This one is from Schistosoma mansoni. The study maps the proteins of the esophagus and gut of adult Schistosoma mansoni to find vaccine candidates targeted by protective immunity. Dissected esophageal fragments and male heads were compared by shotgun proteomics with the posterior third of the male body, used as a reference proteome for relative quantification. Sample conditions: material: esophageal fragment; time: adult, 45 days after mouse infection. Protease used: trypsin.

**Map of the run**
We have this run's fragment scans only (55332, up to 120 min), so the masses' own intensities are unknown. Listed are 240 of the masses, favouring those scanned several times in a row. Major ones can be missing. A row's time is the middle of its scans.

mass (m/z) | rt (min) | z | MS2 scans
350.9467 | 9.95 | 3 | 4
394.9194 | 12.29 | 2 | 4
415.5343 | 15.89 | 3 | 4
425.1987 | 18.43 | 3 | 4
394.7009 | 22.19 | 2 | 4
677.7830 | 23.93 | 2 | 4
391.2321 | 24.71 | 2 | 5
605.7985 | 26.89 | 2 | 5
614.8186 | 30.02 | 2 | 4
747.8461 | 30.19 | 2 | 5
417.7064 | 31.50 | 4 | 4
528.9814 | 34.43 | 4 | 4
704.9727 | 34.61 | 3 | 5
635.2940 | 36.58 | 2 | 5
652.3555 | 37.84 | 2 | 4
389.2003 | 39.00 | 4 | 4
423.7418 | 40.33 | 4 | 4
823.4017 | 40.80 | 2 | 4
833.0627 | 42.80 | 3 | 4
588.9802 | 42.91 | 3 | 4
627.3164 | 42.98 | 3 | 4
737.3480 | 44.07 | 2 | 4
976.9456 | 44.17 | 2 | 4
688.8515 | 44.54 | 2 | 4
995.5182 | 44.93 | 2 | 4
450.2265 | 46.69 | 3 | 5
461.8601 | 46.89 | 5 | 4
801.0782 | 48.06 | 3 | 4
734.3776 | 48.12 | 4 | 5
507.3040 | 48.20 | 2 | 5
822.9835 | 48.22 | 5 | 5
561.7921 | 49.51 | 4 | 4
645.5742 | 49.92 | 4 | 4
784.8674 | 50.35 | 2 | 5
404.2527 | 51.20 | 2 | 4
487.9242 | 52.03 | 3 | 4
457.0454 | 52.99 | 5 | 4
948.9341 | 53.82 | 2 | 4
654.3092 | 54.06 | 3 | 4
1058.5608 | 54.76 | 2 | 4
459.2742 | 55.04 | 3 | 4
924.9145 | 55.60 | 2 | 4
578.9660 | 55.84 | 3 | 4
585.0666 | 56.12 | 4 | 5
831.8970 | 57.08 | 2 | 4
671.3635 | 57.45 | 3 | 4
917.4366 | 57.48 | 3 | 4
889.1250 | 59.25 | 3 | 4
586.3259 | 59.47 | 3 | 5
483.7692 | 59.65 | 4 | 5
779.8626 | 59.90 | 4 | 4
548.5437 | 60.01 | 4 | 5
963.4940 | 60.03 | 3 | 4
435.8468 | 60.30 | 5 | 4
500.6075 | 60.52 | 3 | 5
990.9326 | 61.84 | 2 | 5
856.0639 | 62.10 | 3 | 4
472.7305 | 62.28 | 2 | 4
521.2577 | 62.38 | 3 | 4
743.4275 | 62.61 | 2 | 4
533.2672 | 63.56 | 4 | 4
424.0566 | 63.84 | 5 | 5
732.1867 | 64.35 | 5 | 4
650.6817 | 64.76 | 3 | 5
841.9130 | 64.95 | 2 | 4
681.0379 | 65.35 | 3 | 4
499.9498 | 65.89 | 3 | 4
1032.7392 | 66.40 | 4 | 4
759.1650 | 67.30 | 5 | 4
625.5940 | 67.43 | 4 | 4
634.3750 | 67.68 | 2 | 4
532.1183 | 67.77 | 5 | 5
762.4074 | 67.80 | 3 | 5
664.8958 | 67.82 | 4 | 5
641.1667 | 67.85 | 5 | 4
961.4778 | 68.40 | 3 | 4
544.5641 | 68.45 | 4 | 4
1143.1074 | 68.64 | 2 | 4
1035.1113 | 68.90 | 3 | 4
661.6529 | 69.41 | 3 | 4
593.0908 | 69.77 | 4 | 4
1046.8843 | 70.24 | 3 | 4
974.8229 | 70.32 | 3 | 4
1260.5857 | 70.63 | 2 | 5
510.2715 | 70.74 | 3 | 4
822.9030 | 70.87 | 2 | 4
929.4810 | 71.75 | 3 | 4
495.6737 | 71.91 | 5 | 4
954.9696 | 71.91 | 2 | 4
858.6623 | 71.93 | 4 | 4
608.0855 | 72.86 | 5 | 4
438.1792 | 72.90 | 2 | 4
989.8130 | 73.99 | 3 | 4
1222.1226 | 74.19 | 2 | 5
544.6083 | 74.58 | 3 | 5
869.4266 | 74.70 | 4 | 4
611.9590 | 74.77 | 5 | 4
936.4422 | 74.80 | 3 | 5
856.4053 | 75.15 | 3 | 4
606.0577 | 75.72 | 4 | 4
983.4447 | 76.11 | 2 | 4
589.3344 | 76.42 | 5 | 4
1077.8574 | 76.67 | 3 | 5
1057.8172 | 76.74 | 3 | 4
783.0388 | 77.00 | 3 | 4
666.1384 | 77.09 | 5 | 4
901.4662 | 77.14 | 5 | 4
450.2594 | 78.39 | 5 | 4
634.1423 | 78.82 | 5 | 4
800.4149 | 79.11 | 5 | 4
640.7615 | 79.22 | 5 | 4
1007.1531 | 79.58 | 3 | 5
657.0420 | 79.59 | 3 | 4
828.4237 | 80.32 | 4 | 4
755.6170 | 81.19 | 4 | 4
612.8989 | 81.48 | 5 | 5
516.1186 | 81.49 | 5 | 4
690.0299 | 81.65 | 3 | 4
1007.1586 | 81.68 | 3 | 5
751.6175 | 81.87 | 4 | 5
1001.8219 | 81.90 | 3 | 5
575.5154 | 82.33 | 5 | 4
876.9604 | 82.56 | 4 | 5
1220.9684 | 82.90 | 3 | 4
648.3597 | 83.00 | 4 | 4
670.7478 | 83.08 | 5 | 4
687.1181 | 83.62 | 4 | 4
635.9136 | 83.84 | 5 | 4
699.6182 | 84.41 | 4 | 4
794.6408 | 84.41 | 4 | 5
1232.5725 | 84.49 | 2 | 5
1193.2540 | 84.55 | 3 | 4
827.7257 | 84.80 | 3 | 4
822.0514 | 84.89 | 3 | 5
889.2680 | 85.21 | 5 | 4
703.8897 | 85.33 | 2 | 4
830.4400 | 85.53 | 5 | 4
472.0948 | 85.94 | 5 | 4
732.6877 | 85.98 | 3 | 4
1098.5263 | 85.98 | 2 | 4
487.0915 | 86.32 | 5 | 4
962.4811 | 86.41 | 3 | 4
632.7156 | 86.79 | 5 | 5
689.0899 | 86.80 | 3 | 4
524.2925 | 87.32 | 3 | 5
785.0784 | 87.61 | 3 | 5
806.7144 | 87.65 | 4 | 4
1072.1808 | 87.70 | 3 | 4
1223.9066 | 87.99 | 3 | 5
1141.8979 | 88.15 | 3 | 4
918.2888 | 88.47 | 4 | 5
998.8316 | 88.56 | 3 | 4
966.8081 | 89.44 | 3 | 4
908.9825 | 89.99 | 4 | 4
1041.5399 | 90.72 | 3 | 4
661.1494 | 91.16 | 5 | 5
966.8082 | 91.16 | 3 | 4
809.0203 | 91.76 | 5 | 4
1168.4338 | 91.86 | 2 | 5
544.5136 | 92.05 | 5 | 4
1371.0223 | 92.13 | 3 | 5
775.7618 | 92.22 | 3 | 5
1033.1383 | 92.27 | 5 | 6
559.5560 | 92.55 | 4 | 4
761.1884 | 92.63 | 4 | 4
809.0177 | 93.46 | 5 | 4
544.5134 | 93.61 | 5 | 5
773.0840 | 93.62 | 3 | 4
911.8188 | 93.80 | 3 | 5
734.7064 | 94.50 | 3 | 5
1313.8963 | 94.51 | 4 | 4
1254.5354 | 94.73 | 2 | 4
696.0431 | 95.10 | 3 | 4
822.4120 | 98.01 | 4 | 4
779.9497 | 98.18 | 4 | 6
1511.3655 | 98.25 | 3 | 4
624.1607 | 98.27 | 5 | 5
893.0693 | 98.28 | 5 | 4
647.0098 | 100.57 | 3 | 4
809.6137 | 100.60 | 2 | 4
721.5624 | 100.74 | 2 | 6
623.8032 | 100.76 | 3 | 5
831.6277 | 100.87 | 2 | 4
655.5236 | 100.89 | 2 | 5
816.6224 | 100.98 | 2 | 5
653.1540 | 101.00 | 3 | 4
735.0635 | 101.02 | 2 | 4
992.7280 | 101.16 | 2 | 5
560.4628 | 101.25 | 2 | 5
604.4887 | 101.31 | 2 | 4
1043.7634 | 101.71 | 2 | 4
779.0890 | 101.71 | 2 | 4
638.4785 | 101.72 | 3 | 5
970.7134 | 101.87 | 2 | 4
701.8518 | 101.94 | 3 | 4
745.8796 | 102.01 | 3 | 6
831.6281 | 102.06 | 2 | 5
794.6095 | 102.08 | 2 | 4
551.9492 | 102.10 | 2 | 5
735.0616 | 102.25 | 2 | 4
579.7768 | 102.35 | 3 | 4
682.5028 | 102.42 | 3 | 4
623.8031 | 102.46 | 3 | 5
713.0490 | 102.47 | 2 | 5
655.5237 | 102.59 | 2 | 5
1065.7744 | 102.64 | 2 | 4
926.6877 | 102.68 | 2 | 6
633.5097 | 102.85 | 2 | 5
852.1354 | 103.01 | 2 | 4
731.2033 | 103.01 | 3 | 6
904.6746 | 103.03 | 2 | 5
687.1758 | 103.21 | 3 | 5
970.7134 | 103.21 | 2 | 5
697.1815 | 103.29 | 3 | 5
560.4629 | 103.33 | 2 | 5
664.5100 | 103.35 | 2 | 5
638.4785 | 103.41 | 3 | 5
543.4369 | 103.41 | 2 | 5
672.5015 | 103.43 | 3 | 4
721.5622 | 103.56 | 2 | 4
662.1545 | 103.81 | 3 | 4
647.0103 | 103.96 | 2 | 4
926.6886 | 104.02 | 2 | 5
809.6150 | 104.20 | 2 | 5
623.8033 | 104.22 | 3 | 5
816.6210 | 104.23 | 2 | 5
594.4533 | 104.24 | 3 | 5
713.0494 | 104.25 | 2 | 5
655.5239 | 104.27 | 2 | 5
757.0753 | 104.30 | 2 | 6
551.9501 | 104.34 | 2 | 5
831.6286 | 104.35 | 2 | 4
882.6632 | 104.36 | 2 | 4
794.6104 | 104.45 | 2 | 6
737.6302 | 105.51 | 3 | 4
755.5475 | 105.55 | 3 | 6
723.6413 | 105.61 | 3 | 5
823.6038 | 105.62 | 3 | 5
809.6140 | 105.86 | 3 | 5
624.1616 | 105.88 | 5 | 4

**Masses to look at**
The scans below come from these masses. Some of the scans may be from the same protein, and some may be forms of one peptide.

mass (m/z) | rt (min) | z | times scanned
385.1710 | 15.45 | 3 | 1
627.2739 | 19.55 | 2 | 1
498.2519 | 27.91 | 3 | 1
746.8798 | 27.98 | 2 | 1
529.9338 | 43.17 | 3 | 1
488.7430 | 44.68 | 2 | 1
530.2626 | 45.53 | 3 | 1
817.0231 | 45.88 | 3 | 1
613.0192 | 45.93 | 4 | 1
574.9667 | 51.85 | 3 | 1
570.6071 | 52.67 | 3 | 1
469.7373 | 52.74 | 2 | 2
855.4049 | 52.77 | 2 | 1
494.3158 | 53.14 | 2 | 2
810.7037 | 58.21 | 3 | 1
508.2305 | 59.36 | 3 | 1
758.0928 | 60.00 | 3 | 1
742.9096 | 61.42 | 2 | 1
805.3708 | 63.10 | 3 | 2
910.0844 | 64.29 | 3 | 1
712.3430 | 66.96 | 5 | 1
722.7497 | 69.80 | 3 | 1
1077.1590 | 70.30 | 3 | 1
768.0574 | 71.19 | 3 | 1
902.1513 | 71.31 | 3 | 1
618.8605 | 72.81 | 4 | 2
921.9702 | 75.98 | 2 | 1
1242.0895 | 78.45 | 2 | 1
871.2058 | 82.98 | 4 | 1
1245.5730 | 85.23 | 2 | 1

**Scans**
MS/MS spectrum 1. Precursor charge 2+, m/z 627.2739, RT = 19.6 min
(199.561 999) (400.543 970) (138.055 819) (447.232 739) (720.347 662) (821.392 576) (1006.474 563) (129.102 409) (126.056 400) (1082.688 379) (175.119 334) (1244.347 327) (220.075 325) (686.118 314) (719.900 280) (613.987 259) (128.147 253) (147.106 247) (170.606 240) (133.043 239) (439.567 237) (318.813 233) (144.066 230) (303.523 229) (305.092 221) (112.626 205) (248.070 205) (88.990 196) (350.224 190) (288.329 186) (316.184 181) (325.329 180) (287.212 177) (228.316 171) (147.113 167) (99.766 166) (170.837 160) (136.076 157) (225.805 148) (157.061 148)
Fragment annotation:
y(1) 175.119
y(4) 447.232
y(6) 720.347
y(7) 821.392
y(9) 1006.474
b(2) 248.070
b(3) 305.092
a(1) 133.043
a(2) 220.075
What it could be:
* C(+57.02)SGQTC(+57.02)ISANR	confident
Protein: Putative succinate semialdehyde dehydrogenase (A0A3Q0KRE5)

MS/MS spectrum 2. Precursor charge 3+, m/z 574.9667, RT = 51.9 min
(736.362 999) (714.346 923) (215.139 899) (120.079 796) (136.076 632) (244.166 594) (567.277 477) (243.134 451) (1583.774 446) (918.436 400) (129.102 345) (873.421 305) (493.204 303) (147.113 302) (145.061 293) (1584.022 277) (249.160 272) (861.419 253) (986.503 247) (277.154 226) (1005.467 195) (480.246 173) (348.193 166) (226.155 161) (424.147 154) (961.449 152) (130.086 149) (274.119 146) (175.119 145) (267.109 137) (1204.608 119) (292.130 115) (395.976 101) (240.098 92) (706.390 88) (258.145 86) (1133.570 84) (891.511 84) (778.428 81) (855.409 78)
Fragment annotation:
y(1) 147.113
y(2) 244.166
y(6) 736.362
y(7) 873.421
y(8) 986.503
y(9) 1133.570
y(10) 1204.608
b(2) 243.134
y(1)-18 129.102
y(1)-17 130.086
y(2)-18 226.155
y(7)-18 855.409
a(2) 215.139
internal YL-28 249.160
internal EH 267.109
internal YL 277.154
internal YLA 348.193
internal PEHE 493.204
Imm-F 120.079
Imm-Y 136.076
What it could be:
* LEYLAFLHPEHEPK	confident
Protein: Reticulocalbin-3 (G4V611)

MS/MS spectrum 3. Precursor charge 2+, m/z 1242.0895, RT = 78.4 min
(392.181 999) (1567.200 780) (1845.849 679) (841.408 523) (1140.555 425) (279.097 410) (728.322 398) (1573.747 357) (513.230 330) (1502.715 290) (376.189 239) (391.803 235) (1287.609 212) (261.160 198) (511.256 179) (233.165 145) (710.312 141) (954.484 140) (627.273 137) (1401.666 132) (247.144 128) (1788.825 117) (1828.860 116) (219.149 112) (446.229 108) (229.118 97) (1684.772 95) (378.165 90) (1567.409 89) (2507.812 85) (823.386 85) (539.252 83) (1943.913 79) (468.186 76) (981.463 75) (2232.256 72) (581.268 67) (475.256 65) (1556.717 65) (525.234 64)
Fragment annotation:
y(4) 513.230
y(5) 627.273
y(6) 728.322
y(7) 841.408
y(8) 954.484
y(10) 1140.555
y(11) 1287.609
y(12) 1401.666
y(13) 1502.715
y(14) 1573.747
y(16) 1788.825
y(17) 1845.849
b(2) 279.097
b(3) 392.181
b(4) 539.252
b(9) 981.463
y(6)-18 710.312
y(7)-18 823.386
y(14)-17 1556.717
y(15)-17 1684.772
y(17)-17 1828.860
a(4) 511.256
internal FV-28 219.149
internal DL 229.118
internal LF-28 233.165
internal FV 247.144
internal LF 261.160
internal DLF 376.189
internal TNHD 468.186
internal DLFV 475.256
What it could be:
* YDLFVGSQATNFGEILTNHDEL	confident
Protein: Reticulocalbin-3 (G4V611)

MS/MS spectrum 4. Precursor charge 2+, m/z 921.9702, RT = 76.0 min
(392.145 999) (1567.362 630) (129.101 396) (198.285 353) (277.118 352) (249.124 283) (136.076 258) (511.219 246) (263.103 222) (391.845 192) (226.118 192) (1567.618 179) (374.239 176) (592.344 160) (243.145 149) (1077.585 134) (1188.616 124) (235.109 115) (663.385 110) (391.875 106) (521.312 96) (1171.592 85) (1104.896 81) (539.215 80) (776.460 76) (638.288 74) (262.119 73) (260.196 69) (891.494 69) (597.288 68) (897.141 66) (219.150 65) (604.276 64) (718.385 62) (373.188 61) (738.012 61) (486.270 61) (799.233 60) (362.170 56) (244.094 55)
Fragment annotation:
y(2) 260.196
y(3) 374.239
y(4) 521.312
y(5) 592.344
y(6) 663.385
y(7) 776.460
y(8) 891.494
y(10) 1077.585
b(2) 277.118
b(3) 392.145
b(4) 539.215
b(5) 638.288
y(11)-17 1188.616
a(2) 249.124
a(4) 511.219
internal DF-28 235.109
internal NK 243.145
internal FN 262.119
internal DF 263.103
internal DFV 362.170
What it could be:
* FEDFVQSVDIAAFNKL	confident
Protein: Elongation factor 1-beta, putative (A0A3Q0KDY8)

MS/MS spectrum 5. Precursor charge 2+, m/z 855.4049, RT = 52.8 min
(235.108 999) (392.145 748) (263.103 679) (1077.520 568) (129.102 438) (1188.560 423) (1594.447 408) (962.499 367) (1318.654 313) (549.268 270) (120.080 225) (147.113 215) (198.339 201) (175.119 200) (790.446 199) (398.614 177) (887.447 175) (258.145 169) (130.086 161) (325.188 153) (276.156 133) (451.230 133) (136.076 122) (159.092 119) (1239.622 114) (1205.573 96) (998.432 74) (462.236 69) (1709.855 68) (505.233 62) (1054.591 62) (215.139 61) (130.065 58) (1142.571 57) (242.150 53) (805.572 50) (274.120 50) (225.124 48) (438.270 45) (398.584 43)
Fragment annotation:
y(1) 147.113
y(2) 276.156
y(3) 462.236
y(4) 549.268
y(6) 790.446
y(8) 962.499
y(9) 1077.520
y(10) 1205.573
y(11) 1318.654
b(2) 263.103
b(3) 392.145
b(4) 505.233
y(1)-18 129.102
y(1)-17 130.086
y(2)-18 258.145
y(10)-17 1188.560
a(2) 235.108
internal LQ 242.150
internal SW 274.120
Imm-F 120.080
Imm-W 159.092
What it could be:
* DFELQDGDKLSWEK	confident
Protein: Reticulocalbin-3 (G4V611)

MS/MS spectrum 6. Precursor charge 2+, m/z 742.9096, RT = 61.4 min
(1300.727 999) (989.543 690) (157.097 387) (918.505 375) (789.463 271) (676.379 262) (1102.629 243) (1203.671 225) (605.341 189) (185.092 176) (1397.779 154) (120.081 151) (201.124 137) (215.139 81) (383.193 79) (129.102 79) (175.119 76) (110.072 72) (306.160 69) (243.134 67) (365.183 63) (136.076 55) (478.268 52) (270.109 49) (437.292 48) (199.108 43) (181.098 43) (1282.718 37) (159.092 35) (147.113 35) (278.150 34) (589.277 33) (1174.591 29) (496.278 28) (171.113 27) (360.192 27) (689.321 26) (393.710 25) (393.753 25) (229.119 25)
Fragment annotation:
y(1) 175.119
y(5) 605.341
y(6) 676.379
y(7) 789.463
y(8) 918.505
y(9) 989.543
y(10) 1102.629
y(11) 1203.671
y(12) 1300.727
y(13) 1397.779
b(2) 185.092
b(4) 383.193
b(5) 496.278
y(12)-18 1282.718
b(4)-18 365.183
b(5)-18 478.268
a(2) 157.097
internal VA 171.113
internal PT-18 181.098
internal PT 199.108
internal TL 215.139
internal EL 243.134
internal PYV 360.192
Imm-Y 136.076
What it could be:
* SPPTLAELAPYVAR	confident
Protein: ZP domain-containing protein (G4LWV6)

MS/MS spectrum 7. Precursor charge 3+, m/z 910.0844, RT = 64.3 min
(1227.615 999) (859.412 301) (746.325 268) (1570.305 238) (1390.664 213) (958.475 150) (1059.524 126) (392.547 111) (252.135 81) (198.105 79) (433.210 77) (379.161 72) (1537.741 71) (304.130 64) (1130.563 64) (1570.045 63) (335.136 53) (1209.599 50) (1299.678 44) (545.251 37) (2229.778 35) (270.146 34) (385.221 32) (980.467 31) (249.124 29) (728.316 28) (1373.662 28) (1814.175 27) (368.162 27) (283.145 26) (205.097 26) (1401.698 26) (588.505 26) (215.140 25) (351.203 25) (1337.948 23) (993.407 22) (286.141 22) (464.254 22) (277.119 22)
Fragment annotation:
y(3) 385.221
y(4) 545.251
y(6) 746.325
y(7) 859.412
y(8) 958.475
y(9) 1059.524
y(10) 1130.563
y(11) 1227.615
y(13) 1537.741
b(4) 379.161
y(6)-18 728.316
y(11)-18 1209.599
y(12)-17 1373.662
b(3)-18 304.130
internal FG 205.097
internal PAT-18 252.135
internal PAT 270.146
internal GLD 286.141
internal NGY 335.136
internal GYF 368.162
internal FGLD 433.210
What it could be:
* SSFGLDYSNGYFYPATVLSNC(+57.02)HTK	fairly confident
Protein: Putative succinate semialdehyde dehydrogenase (A0A3Q0KRE5)

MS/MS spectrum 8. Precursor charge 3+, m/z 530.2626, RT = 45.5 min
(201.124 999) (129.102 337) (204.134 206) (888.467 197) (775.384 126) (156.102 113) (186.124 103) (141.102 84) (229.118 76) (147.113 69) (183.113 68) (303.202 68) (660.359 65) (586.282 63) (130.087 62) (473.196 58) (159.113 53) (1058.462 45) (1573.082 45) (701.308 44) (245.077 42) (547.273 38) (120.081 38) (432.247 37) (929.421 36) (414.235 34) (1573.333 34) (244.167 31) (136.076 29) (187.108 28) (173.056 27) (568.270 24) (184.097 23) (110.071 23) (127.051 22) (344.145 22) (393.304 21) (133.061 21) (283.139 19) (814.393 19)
Fragment annotation:
y(1) 147.113
y(2) 204.134
y(3) 303.202
y(4) 432.247
y(5) 547.273
y(6) 660.359
y(7) 775.384
y(8) 888.467
b(2) 229.118
b(3) 344.145
b(7) 701.308
b(8) 814.393
b(9) 929.421
y(1)-18 129.102
y(1)-17 130.087
y(2)-18 186.124
y(2)-17 187.108
y(4)-18 414.235
a(2) 201.124
internal N(+0.98)G 173.056
internal DE 245.077
What it could be:
* DIN(+0.98)GDGKLDLDEVGK	fairly confident
Protein: Reticulocalbin-3 (G4V611)

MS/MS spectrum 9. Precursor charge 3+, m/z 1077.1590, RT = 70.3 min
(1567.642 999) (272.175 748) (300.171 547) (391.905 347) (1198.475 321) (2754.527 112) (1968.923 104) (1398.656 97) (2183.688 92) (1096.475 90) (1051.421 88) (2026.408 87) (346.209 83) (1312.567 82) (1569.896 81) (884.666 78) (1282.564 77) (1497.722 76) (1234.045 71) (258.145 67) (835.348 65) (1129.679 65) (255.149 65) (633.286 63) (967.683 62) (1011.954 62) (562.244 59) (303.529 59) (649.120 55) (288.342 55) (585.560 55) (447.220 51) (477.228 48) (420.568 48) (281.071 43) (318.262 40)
Fragment annotation:
y(4) 447.220
y(5) 562.244
y(6) 633.286
y(8) 835.348
y(10) 1051.421
y(11) 1198.475
b(2) 300.171
a(2) 272.175
What it could be:
* WIVPEDYNHVQAEVTHLFSESDADQDGK	fairly confident
Protein: Reticulocalbin-3 (G4V611)

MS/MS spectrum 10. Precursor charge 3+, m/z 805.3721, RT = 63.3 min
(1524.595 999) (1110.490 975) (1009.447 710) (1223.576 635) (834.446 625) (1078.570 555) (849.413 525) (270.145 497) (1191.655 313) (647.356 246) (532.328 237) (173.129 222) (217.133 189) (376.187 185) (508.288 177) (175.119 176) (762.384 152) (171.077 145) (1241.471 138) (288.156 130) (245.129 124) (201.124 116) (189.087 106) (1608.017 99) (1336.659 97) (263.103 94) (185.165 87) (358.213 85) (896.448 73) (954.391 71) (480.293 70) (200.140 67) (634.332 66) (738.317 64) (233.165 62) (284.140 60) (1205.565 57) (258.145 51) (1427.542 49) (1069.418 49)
Fragment annotation:
y(6) 738.317
y(8) 954.391
y(9) 1069.418
y(11) 1241.471
y(12) 1427.542
y(13) 1524.595
b(2) 189.087
b(3) 288.156
y(2)-18 258.145
b(2)-18 171.077
b(3)-18 270.145
internal IFD 376.187
What it could be:
* STVIFDVKPWGDDTDMAEMEK	fairly confident
Protein: Elongation factor 1-beta, putative (A0A3Q0KDY8)
Likely co-fragmented peptide: SIAVHPTQPFILTC(+57.02)SDDMLIR, 3+, precursor 805.41. Ions: y(1) 175.119, b(2) 201.124, b(5) 508.288, y(4) 532.328, y(5) 647.356, y(6) 762.384, b(8) 834.446, y(7) 849.413, y(8) 1009.447, b(10) 1078.570, y(9) 1110.490, b(11) 1191.655, y(10) 1223.576, y(11) 1336.659

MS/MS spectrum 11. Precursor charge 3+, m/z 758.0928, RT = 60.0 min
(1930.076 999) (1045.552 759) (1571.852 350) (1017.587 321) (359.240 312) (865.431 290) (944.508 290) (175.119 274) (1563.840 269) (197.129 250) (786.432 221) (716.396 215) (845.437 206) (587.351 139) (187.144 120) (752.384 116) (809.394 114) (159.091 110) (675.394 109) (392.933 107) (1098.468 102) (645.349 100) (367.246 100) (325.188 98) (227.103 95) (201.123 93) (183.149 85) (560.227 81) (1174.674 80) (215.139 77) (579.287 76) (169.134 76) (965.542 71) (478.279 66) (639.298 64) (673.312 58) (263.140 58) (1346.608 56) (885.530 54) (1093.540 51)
Fragment annotation:
y(1) 175.119
y(3) 359.240
y(5) 587.351
y(6) 716.396
y(7) 845.437
y(8) 944.508
y(9) 1045.552
y(14) 1563.840
y(17) 1930.076
y(17)^2+ 965.542
b(2) 215.139
b(9) 1017.587
b(2)-18 197.129
b(3)-18 325.188
b(8)-18 885.530
a(2) 187.144
internal TV 201.123
internal PLR 367.246
internal PLRPPN 675.394
What it could be:
* LTQPLRPPNPLTVEEIDALR	confident
Protein: ZP domain-containing protein (G4LWV6)
Likely co-fragmented peptide: HAAGIEESSESPVLIIEFESK, 3+, precursor 758.05. Ions: b(6) 579.287, y(5) 639.298, y(6) 752.384, b(11) 1098.468, y(10) 1174.674

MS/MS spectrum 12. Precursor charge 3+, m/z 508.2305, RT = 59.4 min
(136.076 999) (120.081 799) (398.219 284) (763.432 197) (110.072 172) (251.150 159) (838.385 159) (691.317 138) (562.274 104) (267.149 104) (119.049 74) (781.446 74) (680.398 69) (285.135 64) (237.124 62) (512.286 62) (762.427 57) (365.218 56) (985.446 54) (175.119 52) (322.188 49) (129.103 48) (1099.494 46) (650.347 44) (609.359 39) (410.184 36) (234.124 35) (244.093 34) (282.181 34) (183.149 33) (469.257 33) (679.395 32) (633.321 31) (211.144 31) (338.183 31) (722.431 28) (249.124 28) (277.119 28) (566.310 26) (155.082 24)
Fragment annotation:
y(1) 175.119
y(2) 338.183
y(4) 562.274
y(5) 691.317
y(6) 838.385
y(7) 985.446
y(8) 1099.494
y(9)^3+ 410.184
a(2) 267.149
internal EN 244.093
internal FE-28 249.124
internal FE 277.119
Imm-H 110.072
Imm-F 120.081
Imm-Y 136.076
What it could be:
* FFENFFESHYR	confident
Protein: Solute carrier family 12 member 6 (A0A5K4F357)

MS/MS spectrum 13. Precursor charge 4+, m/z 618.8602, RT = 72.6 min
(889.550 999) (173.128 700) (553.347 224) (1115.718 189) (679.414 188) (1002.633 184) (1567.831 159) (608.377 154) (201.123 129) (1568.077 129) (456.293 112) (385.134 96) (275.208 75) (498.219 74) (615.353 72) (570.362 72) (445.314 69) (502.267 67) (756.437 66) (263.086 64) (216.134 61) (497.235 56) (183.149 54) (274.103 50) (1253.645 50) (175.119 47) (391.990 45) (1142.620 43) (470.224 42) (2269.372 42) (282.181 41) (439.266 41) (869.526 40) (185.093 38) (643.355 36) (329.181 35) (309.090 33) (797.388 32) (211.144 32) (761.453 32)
Fragment annotation:
y(2) 275.208
y(4) 445.314
y(5) 608.377
y(6) 679.414
y(8) 889.550
y(9) 1002.633
y(10) 1115.718
b(2) 201.123
b(3) 329.181
a(2) 173.128
internal IP-28 183.149
internal IP 211.144
internal SK 216.134
internal TDG 274.103
internal PLA 282.181
internal PLAYG 502.267
internal PLAYGI 615.353
What it could be:
* SIQTDGLLWGASKLIPLAYGIKK	fairly confident
Protein: Elongation factor 1-beta, putative (A0A3Q0KDY8)

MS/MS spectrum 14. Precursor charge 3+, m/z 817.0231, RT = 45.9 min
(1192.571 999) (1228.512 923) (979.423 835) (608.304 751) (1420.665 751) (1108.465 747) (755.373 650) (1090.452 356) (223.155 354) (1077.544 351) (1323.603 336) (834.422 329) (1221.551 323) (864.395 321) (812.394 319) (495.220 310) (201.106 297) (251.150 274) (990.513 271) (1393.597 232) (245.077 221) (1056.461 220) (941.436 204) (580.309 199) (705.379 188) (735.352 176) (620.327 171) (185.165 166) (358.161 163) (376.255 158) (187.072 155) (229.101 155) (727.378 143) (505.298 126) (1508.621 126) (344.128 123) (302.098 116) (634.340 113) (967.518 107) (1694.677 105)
Fragment annotation:
y(3) 376.255
y(4) 505.298
y(5) 620.327
y(6) 735.352
y(7) 864.395
y(8) 979.423
y(9) 1108.465
y(10) 1221.551
y(12) 1393.597
y(13) 1508.621
y(15) 1694.677
b(2) 251.150
b(4) 495.220
b(5) 608.304
b(6) 755.373
b(7) 812.394
b(8) 941.436
b(9) 1056.461
b(11) 1228.512
y(9)-18 1090.452
a(2) 223.155
a(5) 580.309
a(6) 727.378
internal GE 187.072
internal DE 245.077
internal GED 302.098
internal IDE 358.161
What it could be:
* HIDELFGEDGDLEDEDDETKK	confident
Protein: Reticulocalbin-3 (G4V611)

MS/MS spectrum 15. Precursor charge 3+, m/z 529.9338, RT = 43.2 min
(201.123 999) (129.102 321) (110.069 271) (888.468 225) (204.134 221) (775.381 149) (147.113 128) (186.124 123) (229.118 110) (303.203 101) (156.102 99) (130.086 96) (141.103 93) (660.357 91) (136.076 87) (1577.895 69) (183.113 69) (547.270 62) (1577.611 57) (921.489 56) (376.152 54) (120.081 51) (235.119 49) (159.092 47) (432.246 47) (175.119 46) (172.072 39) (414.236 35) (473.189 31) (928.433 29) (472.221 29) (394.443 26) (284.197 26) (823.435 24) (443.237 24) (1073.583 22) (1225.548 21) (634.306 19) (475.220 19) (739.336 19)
Relative to scan 8, the neutral mass is about 0.99 Da lighter. The peaks in common include scan 8's y(1), y(2), y(3), y(4), y(5), y(6), y(7) and y(8). Moved by the same mass: scan 8's b(9) to 928.433.
Fragment annotation:
y(1) 147.113
y(2) 204.134
y(3) 303.203
y(4) 432.246
y(5) 547.270
y(6) 660.357
y(7) 775.381
y(8) 888.468
y(10) 1073.583
b(2) 229.118
b(9) 928.433
y(1)-18 129.102
y(1)-17 130.086
y(2)-18 186.124
y(4)-18 414.236
a(2) 201.123
internal NG 172.072
internal DLDE 473.189
What it could be:
* DINGDGKLDLDEVGK	confident
Protein: Reticulocalbin-3 (G4V611)

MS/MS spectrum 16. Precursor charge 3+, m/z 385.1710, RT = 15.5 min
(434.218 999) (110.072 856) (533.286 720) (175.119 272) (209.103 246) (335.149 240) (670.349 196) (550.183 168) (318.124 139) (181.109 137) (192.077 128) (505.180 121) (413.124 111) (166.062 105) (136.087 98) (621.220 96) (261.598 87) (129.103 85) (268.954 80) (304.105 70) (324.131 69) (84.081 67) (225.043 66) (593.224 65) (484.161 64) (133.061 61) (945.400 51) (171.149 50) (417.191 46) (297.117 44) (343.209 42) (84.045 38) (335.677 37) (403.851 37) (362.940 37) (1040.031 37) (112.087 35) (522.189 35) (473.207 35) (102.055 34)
Fragment annotation:
y(1) 175.119
y(2) 335.149
y(3) 434.218
y(4) 533.286
y(5) 670.349
y(5)^2+ 335.677
y(7) 945.400
y(7)^2+ 473.207
b(2) 209.103
b(3) 324.131
b(4) 484.161
b(5) 621.220
y(2)-17 318.124
y(3)-17 417.191
a(2) 181.109
a(5) 593.224
internal HDC(+57.02) 413.124
internal HDC(+57.02)H 550.183
Imm-H 110.072
Imm-R-17 112.087
What it could be:
* AHDC(+57.02)HVVC(+57.02)R	confident
Protein: ZP domain-containing protein (G4LWV6)

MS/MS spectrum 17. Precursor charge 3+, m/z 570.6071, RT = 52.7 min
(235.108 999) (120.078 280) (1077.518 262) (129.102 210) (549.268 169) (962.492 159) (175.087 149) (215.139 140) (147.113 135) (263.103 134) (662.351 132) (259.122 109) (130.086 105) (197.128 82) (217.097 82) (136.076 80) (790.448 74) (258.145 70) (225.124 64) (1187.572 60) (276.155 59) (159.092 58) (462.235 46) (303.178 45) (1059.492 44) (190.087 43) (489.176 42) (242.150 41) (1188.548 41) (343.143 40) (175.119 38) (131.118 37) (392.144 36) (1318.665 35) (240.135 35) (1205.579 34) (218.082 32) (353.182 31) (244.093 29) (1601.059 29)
The same neutral mass as scan 5, in a different charge state and at about the same time. Recurring here: that scan's y(2), y(3), y(4), y(6), y(8), y(9), y(10) and y(11).
Fragment annotation:
y(1) 147.113
y(2) 276.155
y(3) 462.235
y(4) 549.268
y(5) 662.351
y(6) 790.448
y(8) 962.492
y(9) 1077.518
y(10) 1205.579
y(11) 1318.665
b(2) 263.103
b(3) 392.144
y(1)-18 129.102
y(1)-17 130.086
y(2)-18 258.145
y(10)-18 1187.572
y(10)-17 1188.548
a(2) 235.108
internal LQ 242.150
internal QD 244.093
Imm-W 159.092
What it could be:
* DFELQDGDKLSWEK	confident
Protein: Reticulocalbin-3 (G4V611)

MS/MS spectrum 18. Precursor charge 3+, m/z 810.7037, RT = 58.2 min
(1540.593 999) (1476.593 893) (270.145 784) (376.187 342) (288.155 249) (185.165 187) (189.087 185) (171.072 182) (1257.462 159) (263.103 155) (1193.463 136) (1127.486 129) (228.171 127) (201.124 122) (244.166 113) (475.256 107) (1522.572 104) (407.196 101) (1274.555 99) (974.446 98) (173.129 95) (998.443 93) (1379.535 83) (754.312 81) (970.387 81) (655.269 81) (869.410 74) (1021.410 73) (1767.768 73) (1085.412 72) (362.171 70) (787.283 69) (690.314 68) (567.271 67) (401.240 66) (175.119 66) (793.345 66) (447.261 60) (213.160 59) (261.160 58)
Relative to scan 10, this peptide measures about 15.99 Da heavier. Shared peaks include scan 10's b(2) and b(3). Moved by the same mass: that scan's y(6) to 754.312, y(8) to 970.387, y(9) to 1085.412, y(11) to 1257.462, y(13) to 1540.593.
Fragment annotation:
y(3) 407.196
y(6) 754.312
y(8) 970.387
y(9) 1085.412
y(11) 1257.462
y(13) 1540.593
y(15) 1767.768
b(2) 189.087
b(3) 288.155
b(4) 401.240
y(6)-64 690.314
y(9)-64 1021.410
y(11)-64 1193.463
y(12)-64 1379.535
y(13)-64 1476.593
y(13)-18 1522.572
b(3)-18 270.145
internal TV-28 173.129
internal VI-28 185.165
internal TV 201.124
internal VI 213.160
internal VK 228.171
internal IF 261.160
internal FD 263.103
internal FDV 362.171
internal IFD 376.187
internal VIFD 475.256
What it could be:
* STVIFDVKPWGDDTDM(+15.99)AEMEK	fairly confident
* STVIFDVKPWGDDTDMAEM(+15.99)EK	doubtful
Protein: Elongation factor 1-beta, putative (A0A3Q0KDY8)

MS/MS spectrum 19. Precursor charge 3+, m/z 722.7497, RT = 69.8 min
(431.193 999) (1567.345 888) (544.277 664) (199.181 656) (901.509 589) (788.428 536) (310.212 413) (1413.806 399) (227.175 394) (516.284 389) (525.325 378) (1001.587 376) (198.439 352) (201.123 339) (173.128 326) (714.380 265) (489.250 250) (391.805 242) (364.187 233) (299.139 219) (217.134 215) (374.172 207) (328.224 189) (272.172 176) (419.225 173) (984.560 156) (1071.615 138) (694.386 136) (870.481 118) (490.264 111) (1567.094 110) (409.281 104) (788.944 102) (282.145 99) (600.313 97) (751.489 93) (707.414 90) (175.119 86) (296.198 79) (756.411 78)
Fragment annotation:
y(1) 175.119
y(2) 272.172
y(4) 525.325
y(6) 751.489
y(8) 1001.587
y(12) 1413.806
y(12)^2+ 707.414
y(13)^2+ 788.944
y(14)^2+ 870.481
b(2) 227.175
b(3) 328.224
y(8)-17 984.560
b(3)-18 310.212
b(4)-18 409.281
a(2) 199.181
internal TVY 364.187
What it could be:
* ILTVYYPTTISYLLPRPR	confident
Protein: ZP domain-containing protein (G4LWV6)

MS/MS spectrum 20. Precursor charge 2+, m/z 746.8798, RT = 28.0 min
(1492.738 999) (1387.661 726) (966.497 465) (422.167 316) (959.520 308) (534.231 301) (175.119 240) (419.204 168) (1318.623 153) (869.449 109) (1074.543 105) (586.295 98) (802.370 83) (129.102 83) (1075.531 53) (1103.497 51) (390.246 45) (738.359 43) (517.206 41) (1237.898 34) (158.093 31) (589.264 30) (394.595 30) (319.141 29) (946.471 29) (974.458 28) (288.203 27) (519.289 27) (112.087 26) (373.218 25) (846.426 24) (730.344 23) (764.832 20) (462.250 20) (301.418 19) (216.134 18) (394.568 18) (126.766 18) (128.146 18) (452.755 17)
Fragment annotation:
y(1) 175.119
y(3) 390.246
y(4) 519.289
y(7) 846.426
y(8) 959.520
y(9) 1074.543
b(3) 419.204
b(4) 534.231
b(8) 974.458
b(9) 1103.497
b(11) 1318.623
y(1)-17 158.093
y(3)-17 373.218
b(4)-17 517.206
prec-17^2+ 738.359
prec 1492.738
Imm-R-17 112.087
What it could be:
* RFDDLTPEESKR	fairly confident
Protein: Reticulocalbin-3 (G4V611)

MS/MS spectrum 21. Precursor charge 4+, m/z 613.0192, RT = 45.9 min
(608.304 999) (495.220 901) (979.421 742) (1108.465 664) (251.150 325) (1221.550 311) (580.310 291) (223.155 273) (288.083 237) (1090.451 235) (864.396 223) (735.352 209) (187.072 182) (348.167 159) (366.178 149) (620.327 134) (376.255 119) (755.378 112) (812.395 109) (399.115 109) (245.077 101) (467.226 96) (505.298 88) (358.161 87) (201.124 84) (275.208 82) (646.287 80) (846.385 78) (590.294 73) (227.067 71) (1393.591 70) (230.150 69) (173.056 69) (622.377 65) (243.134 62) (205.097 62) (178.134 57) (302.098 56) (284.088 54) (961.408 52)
Same neutral mass as scan 14, at another charge and at about the same time. Shared peaks include scan 14's y(4), y(5), y(6), y(7), y(8), y(9), y(10) and y(12).
Fragment annotation:
y(2) 275.208
y(3) 376.255
y(4) 505.298
y(5) 620.327
y(6) 735.352
y(7) 864.396
y(8) 979.421
y(9) 1108.465
y(10) 1221.550
y(12) 1393.591
b(2) 251.150
b(3) 366.178
b(4) 495.220
b(5) 608.304
b(6) 755.378
b(7) 812.395
y(7)-18 846.385
y(8)-18 961.408
y(9)-18 1090.451
b(3)-18 348.167
b(5)-18 590.294
a(2) 223.155
a(4) 467.226
a(5) 580.310
internal DG 173.056
internal GE 187.072
internal FG 205.097
internal DE-18 227.067
internal TK 230.150
internal EL 243.134
internal DE 245.077
internal GED-18 284.088
internal DGD 288.083
internal GED 302.098
internal IDE 358.161
What it could be:
* HIDELFGEDGDLEDEDDETKK	confident
Protein: Reticulocalbin-3 (G4V611)

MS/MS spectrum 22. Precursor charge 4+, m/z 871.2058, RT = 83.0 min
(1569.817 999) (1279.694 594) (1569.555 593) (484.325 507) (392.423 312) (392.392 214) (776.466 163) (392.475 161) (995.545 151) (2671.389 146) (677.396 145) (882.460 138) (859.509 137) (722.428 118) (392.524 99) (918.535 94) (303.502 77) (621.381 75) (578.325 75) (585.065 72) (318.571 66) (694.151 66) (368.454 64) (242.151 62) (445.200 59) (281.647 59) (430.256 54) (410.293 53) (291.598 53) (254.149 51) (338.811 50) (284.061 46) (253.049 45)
Fragment annotation:
y(4) 484.325
y(5) 621.381
y(6) 722.428
y(7) 882.460
y(8) 995.545
y(11) 1279.694
b(3) 242.151
b(10) 918.535
internal PGV 254.149
internal PPGVLN 578.325
What it could be:
* AGIPPGVLNVVTAAVDDNGAEEIGNILC(+57.02)THPIVR	tentative
Protein: Putative succinate semialdehyde dehydrogenase (A0A3Q0KRE5), if the peptide is right

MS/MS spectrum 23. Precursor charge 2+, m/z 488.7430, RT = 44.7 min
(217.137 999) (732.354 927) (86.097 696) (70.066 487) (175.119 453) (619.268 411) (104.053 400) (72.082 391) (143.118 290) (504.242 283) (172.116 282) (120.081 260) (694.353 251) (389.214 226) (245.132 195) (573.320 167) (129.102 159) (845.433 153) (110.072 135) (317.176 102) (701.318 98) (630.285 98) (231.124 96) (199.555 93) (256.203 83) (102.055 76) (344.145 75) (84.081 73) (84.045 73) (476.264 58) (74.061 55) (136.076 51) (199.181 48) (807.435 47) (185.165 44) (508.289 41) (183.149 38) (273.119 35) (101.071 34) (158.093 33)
Fragment annotation:
y(1) 175.119
y(3) 389.214
y(4) 504.242
y(5) 619.268
y(6) 732.354
y(7) 845.433
b(2) 245.132
y(1)-17 158.093
y(2)-17 273.119
a(2) 217.137
internal LDD 344.145
Imm-V 72.082
Imm-L/I 86.097
Imm-M 104.053
What it could be:
* MLLDDVDR	confident
Protein: Reticulocalbin-3 (G4V611)

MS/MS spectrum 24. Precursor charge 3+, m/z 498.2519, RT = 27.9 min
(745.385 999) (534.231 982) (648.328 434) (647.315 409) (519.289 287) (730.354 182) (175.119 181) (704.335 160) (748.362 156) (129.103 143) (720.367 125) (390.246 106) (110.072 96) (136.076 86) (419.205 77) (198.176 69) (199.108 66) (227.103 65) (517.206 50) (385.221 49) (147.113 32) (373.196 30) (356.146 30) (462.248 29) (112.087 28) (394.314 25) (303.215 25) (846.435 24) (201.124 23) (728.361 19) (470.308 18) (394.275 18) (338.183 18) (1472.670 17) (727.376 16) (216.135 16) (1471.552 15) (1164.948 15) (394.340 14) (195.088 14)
The same neutral mass as scan 20, in a different charge state and at about the same time. The peaks in common include that scan's b(3), b(4), y(1), y(3), y(4) and y(7).
Fragment annotation:
y(1) 175.119
y(2) 303.215
y(3) 390.246
y(4) 519.289
y(5) 648.328
y(6) 745.385
y(6)^2+ 373.196
y(7) 846.435
b(3) 419.205
b(4) 534.231
b(5) 647.315
b(6) 748.362
y(6)-18 727.376
y(6)-17 728.361
b(4)-17 517.206
b(6)-18 730.354
a(6) 720.367
internal TP 199.108
internal SK 216.135
internal PE 227.103
internal PEE 356.146
Imm-R-17 112.087
What it could be:
* RFDDLTPEESKR	confident
Protein: Reticulocalbin-3 (G4V611)

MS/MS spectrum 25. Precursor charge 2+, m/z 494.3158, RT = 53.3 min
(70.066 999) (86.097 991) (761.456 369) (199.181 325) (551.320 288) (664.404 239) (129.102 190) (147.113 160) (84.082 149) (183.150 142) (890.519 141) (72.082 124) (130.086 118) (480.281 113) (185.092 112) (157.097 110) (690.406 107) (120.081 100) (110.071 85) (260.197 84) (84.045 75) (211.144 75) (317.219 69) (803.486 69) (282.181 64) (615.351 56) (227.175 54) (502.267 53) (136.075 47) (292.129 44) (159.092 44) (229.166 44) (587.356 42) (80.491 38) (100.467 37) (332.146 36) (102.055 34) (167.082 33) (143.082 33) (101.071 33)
Fragment annotation:
y(1) 147.113
y(2) 260.197
y(3) 317.219
y(4) 480.281
y(5) 551.320
y(6) 664.404
y(7) 761.456
b(2) 227.175
y(1)-18 129.102
y(1)-17 130.086
a(2) 199.181
internal IP-28 183.150
internal IP 211.144
internal PLA 282.181
internal AYG 292.129
internal PLAYG 502.267
internal PLAYGI 615.351
Imm-P 70.066
Imm-K-17 84.082
Imm-L/I 86.097
Imm-Y 136.075
What it could be:
* LIPLAYGIK	confident
Protein: Elongation factor 1-beta, putative (A0A3Q0KDY8)

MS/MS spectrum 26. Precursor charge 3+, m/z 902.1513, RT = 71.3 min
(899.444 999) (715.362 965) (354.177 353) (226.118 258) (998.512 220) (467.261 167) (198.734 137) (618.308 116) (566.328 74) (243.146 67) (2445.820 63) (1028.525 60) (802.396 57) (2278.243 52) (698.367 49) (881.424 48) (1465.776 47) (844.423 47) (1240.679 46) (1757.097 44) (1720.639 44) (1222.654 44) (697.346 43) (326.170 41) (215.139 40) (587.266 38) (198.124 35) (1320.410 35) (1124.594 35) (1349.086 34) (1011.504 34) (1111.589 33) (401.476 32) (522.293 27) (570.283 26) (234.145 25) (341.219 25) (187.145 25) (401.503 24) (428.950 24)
Fragment annotation:
y(2) 234.145
y(6) 618.308
y(7) 715.362
y(8) 802.396
y(9) 899.444
y(10) 998.512
y(11) 1111.589
y(22)^2+ 1124.594
b(10) 1028.525
b(12) 1240.679
b(14) 1465.776
y(7)-18 697.346
b(3)-18 326.170
b(10)-17 1011.504
b(12)-18 1222.654
a(2) 215.139
internal PQ-28 198.124
internal PQ 226.118
internal QIV 341.219
internal PQQ 354.177
internal PQQI 467.261
internal PQQIV 566.328
What it could be:
* ELTLTNAGLDIVPQQIVPSPPGTESK	fairly confident
Protein: ZP domain-containing protein (G4LWV6)

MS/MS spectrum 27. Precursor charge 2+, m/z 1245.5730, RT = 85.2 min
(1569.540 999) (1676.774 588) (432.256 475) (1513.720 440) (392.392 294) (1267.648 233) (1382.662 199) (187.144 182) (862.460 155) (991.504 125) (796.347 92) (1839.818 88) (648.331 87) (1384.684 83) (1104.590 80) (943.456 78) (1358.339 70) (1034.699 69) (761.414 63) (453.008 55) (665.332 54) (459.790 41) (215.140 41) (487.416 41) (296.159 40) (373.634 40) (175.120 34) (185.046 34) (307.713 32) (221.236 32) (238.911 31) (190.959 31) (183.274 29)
Fragment annotation:
y(1) 175.120
y(4) 432.256
y(6) 648.331
y(7) 761.414
y(8) 862.460
y(9) 991.504
y(10) 1104.590
y(11) 1267.648
y(12) 1382.662
y(13) 1513.720
y(14) 1676.774
y(15) 1839.818
b(2) 215.140
b(7)-18 796.347
a(2) 187.144
What it could be:
* TLGSEYYYMDYIETLTDGLSR	confident
Protein: Solute carrier family 12 member 6 (A0A5K4F357)

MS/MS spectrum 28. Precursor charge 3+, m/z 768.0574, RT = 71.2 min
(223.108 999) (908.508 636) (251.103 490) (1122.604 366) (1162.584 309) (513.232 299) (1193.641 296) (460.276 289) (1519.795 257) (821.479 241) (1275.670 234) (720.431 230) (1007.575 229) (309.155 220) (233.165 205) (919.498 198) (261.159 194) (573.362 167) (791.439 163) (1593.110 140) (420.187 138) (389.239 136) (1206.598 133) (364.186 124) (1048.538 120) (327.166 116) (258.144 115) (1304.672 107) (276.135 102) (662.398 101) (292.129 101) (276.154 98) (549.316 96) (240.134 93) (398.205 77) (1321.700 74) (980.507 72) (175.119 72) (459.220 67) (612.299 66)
Fragment annotation:
y(2) 276.154
y(3) 389.239
y(4) 460.276
y(5) 573.362
y(6) 720.431
y(7) 821.479
y(8) 908.508
y(9) 1007.575
y(10) 1122.604
y(11) 1193.641
y(12) 1321.700
y(14) 1519.795
b(2) 251.103
b(3) 364.186
y(2)-18 258.144
y(12)-17 1304.672
a(2) 223.108
internal FI-28 233.165
internal FI 261.159
internal FQ 276.135
internal SGF 292.129
internal QPT-18 309.155
internal QPT 327.166
internal PTQA 398.205
internal SGFQ 420.187
internal PTQAD 513.232
internal PTQADV 612.299
What it could be:
* SYISGFQPTQADVSTFIALEK	confident
Protein: Elongation factor 1-beta, putative (A0A3Q0KDY8)

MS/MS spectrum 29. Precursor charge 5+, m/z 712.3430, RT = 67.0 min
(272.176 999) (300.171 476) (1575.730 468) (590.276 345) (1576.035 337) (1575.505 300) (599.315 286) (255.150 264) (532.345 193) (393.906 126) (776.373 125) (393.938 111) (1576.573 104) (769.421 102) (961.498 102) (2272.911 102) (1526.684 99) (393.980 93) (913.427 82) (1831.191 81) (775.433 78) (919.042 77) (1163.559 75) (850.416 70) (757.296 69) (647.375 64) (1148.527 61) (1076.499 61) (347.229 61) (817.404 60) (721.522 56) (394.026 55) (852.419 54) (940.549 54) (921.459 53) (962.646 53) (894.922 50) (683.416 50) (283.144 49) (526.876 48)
Relative to scan 9, the neutral mass is about 328.22 Da heavier. Recurring here: that scan's b(2). Moved by the same mass: that scan's y(4) to 775.433 (y(7) here), y(6) to 961.498 (y(9) here), y(8) to 1163.559 (y(11) here), y(11) to 1526.684 (y(14) here).
Fragment annotation:
y(3) 347.229
y(5) 532.345
y(6) 647.375
y(7) 775.433
y(9) 961.498
y(11) 1163.559
y(14) 1526.684
b(2) 300.171
a(2) 272.176
What it could be:
* WIVPEDYNHVQAEVTHLFSESDADQDGKLSK	fairly confident
Protein: Reticulocalbin-3 (G4V611)

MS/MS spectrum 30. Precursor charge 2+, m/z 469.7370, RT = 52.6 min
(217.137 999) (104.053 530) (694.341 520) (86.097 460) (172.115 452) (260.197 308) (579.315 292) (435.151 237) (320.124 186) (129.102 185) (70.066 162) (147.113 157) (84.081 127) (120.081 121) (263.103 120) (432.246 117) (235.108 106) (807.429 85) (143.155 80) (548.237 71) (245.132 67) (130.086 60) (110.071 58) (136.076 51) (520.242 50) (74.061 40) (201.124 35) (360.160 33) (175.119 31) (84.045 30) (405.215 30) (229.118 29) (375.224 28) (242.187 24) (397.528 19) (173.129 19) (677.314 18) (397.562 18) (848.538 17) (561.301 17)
Fragment annotation:
y(1) 147.113
y(2) 260.197
y(3) 375.224
y(4) 432.246
y(5) 579.315
y(6) 694.341
y(7) 807.429
b(2) 245.132
b(3) 360.160
y(1)-18 129.102
y(1)-17 130.086
y(2)-18 242.187
y(5)-18 561.301
y(6)-17 677.314
a(2) 217.137
internal ID-28 201.124
internal ID 229.118
internal DF-28 235.108
internal DF 263.103
internal DFG 320.124
internal DFGD 435.151
Imm-K-17 84.081
Imm-L/I 86.097
Imm-M 104.053
Imm-F 120.081
What it could be:
* MIDFGDLK	confident
Protein: Elongation factor 1-beta, putative (A0A3Q0KDY8)

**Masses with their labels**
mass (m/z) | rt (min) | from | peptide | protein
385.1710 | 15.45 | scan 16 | AHDC(+57.02)HVVC(+57.02)R | ZP domain-containing protein (G4LWV6)
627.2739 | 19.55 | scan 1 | C(+57.02)SGQTC(+57.02)ISANR | Putative succinate semialdehyde dehydrogenase (A0A3Q0KRE5)
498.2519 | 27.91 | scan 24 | RFDDLTPEESKR | Reticulocalbin-3 (G4V611)
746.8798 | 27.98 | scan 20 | RFDDLTPEESKR | Reticulocalbin-3 (G4V611)
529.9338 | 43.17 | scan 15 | DINGDGKLDLDEVGK | Reticulocalbin-3 (G4V611)
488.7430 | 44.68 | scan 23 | MLLDDVDR | Reticulocalbin-3 (G4V611)
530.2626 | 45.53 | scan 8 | DIN(+0.98)GDGKLDLDEVGK | Reticulocalbin-3 (G4V611)
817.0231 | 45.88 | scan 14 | HIDELFGEDGDLEDEDDETKK | Reticulocalbin-3 (G4V611)
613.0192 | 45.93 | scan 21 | HIDELFGEDGDLEDEDDETKK | Reticulocalbin-3 (G4V611)
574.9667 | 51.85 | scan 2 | LEYLAFLHPEHEPK | Reticulocalbin-3 (G4V611)
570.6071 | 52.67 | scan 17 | DFELQDGDKLSWEK | Reticulocalbin-3 (G4V611)
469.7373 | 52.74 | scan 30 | MIDFGDLK | Elongation factor 1-beta, putative (A0A3Q0KDY8)
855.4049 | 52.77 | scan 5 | DFELQDGDKLSWEK | Reticulocalbin-3 (G4V611)
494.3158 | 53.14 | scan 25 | LIPLAYGIK | Elongation factor 1-beta, putative (A0A3Q0KDY8)
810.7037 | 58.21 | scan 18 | STVIFDVKPWGDDTDM(+15.99)AEMEK (site uncertain) | Elongation factor 1-beta, putative (A0A3Q0KDY8)
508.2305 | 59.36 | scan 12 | FFENFFESHYR | Solute carrier family 12 member 6 (A0A5K4F357)
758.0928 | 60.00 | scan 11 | LTQPLRPPNPLTVEEIDALR | ZP domain-containing protein (G4LWV6)
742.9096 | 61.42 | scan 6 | SPPTLAELAPYVAR | ZP domain-containing protein (G4LWV6)
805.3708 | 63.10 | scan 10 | STVIFDVKPWGDDTDMAEMEK | Elongation factor 1-beta, putative (A0A3Q0KDY8)
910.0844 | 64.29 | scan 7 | SSFGLDYSNGYFYPATVLSNC(+57.02)HTK | Putative succinate semialdehyde dehydrogenase (A0A3Q0KRE5)
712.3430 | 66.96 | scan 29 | WIVPEDYNHVQAEVTHLFSESDADQDGKLSK | Reticulocalbin-3 (G4V611)
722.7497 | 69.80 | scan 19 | ILTVYYPTTISYLLPRPR | ZP domain-containing protein (G4LWV6)
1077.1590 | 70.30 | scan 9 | WIVPEDYNHVQAEVTHLFSESDADQDGK | Reticulocalbin-3 (G4V611)
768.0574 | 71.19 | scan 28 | SYISGFQPTQADVSTFIALEK | Elongation factor 1-beta, putative (A0A3Q0KDY8)
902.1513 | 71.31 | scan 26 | ELTLTNAGLDIVPQQIVPSPPGTESK | ZP domain-containing protein (G4LWV6)
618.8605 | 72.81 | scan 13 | SIQTDGLLWGASKLIPLAYGIKK | Elongation factor 1-beta, putative (A0A3Q0KDY8)
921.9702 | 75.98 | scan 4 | FEDFVQSVDIAAFNKL | Elongation factor 1-beta, putative (A0A3Q0KDY8)
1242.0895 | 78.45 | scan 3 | YDLFVGSQATNFGEILTNHDEL | Reticulocalbin-3 (G4V611)
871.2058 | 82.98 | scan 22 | AGIPPGVLNVVTAAVDDNGAEEIGNILC(+57.02)THPIVR (uncertain) | Putative succinate semialdehyde dehydrogenase (A0A3Q0KRE5), if the peptide is right
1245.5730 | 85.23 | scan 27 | TLGSEYYYMDYIETLTDGLSR | Solute carrier family 12 member 6 (A0A5K4F357)

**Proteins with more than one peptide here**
- Scans 1 and 7: 2 peptides of Putative succinate semialdehyde dehydrogenase (A0A3Q0KRE5). These scans cover residues 328-338 and 410-433 of its 539 residues. Scan 22 may belong here too.
- Scans 2, 3, 5, 8, 9, 14, 15, 17, 20, 21, 23, 24 and 29: 9 peptides of Reticulocalbin-3 (G4V611). These scans cover residues 62-73, 106-113, 117-151, 175-188, 244-289 and 296-317 of its 317 residues.
- Scans 4, 10, 13, 18, 25, 28 and 30: 6 peptides of Elongation factor 1-beta, putative (A0A3Q0KDY8). These scans cover residues 1-8, 24-44, 129-149, 153-175 and 199-214 of its 214 residues.
- Scans 6, 11, 16, 19 and 26: 5 peptides of ZP domain-containing protein (G4LWV6). These scans cover residues 232-245, 276-284, 293-310, 336-355 and 372-397 of its 780 residues.
- Scans 12 and 27: 2 peptides of Solute carrier family 12 member 6 (A0A5K4F357). These scans cover residues 359-369 and 1131-1151 of its 1168 residues.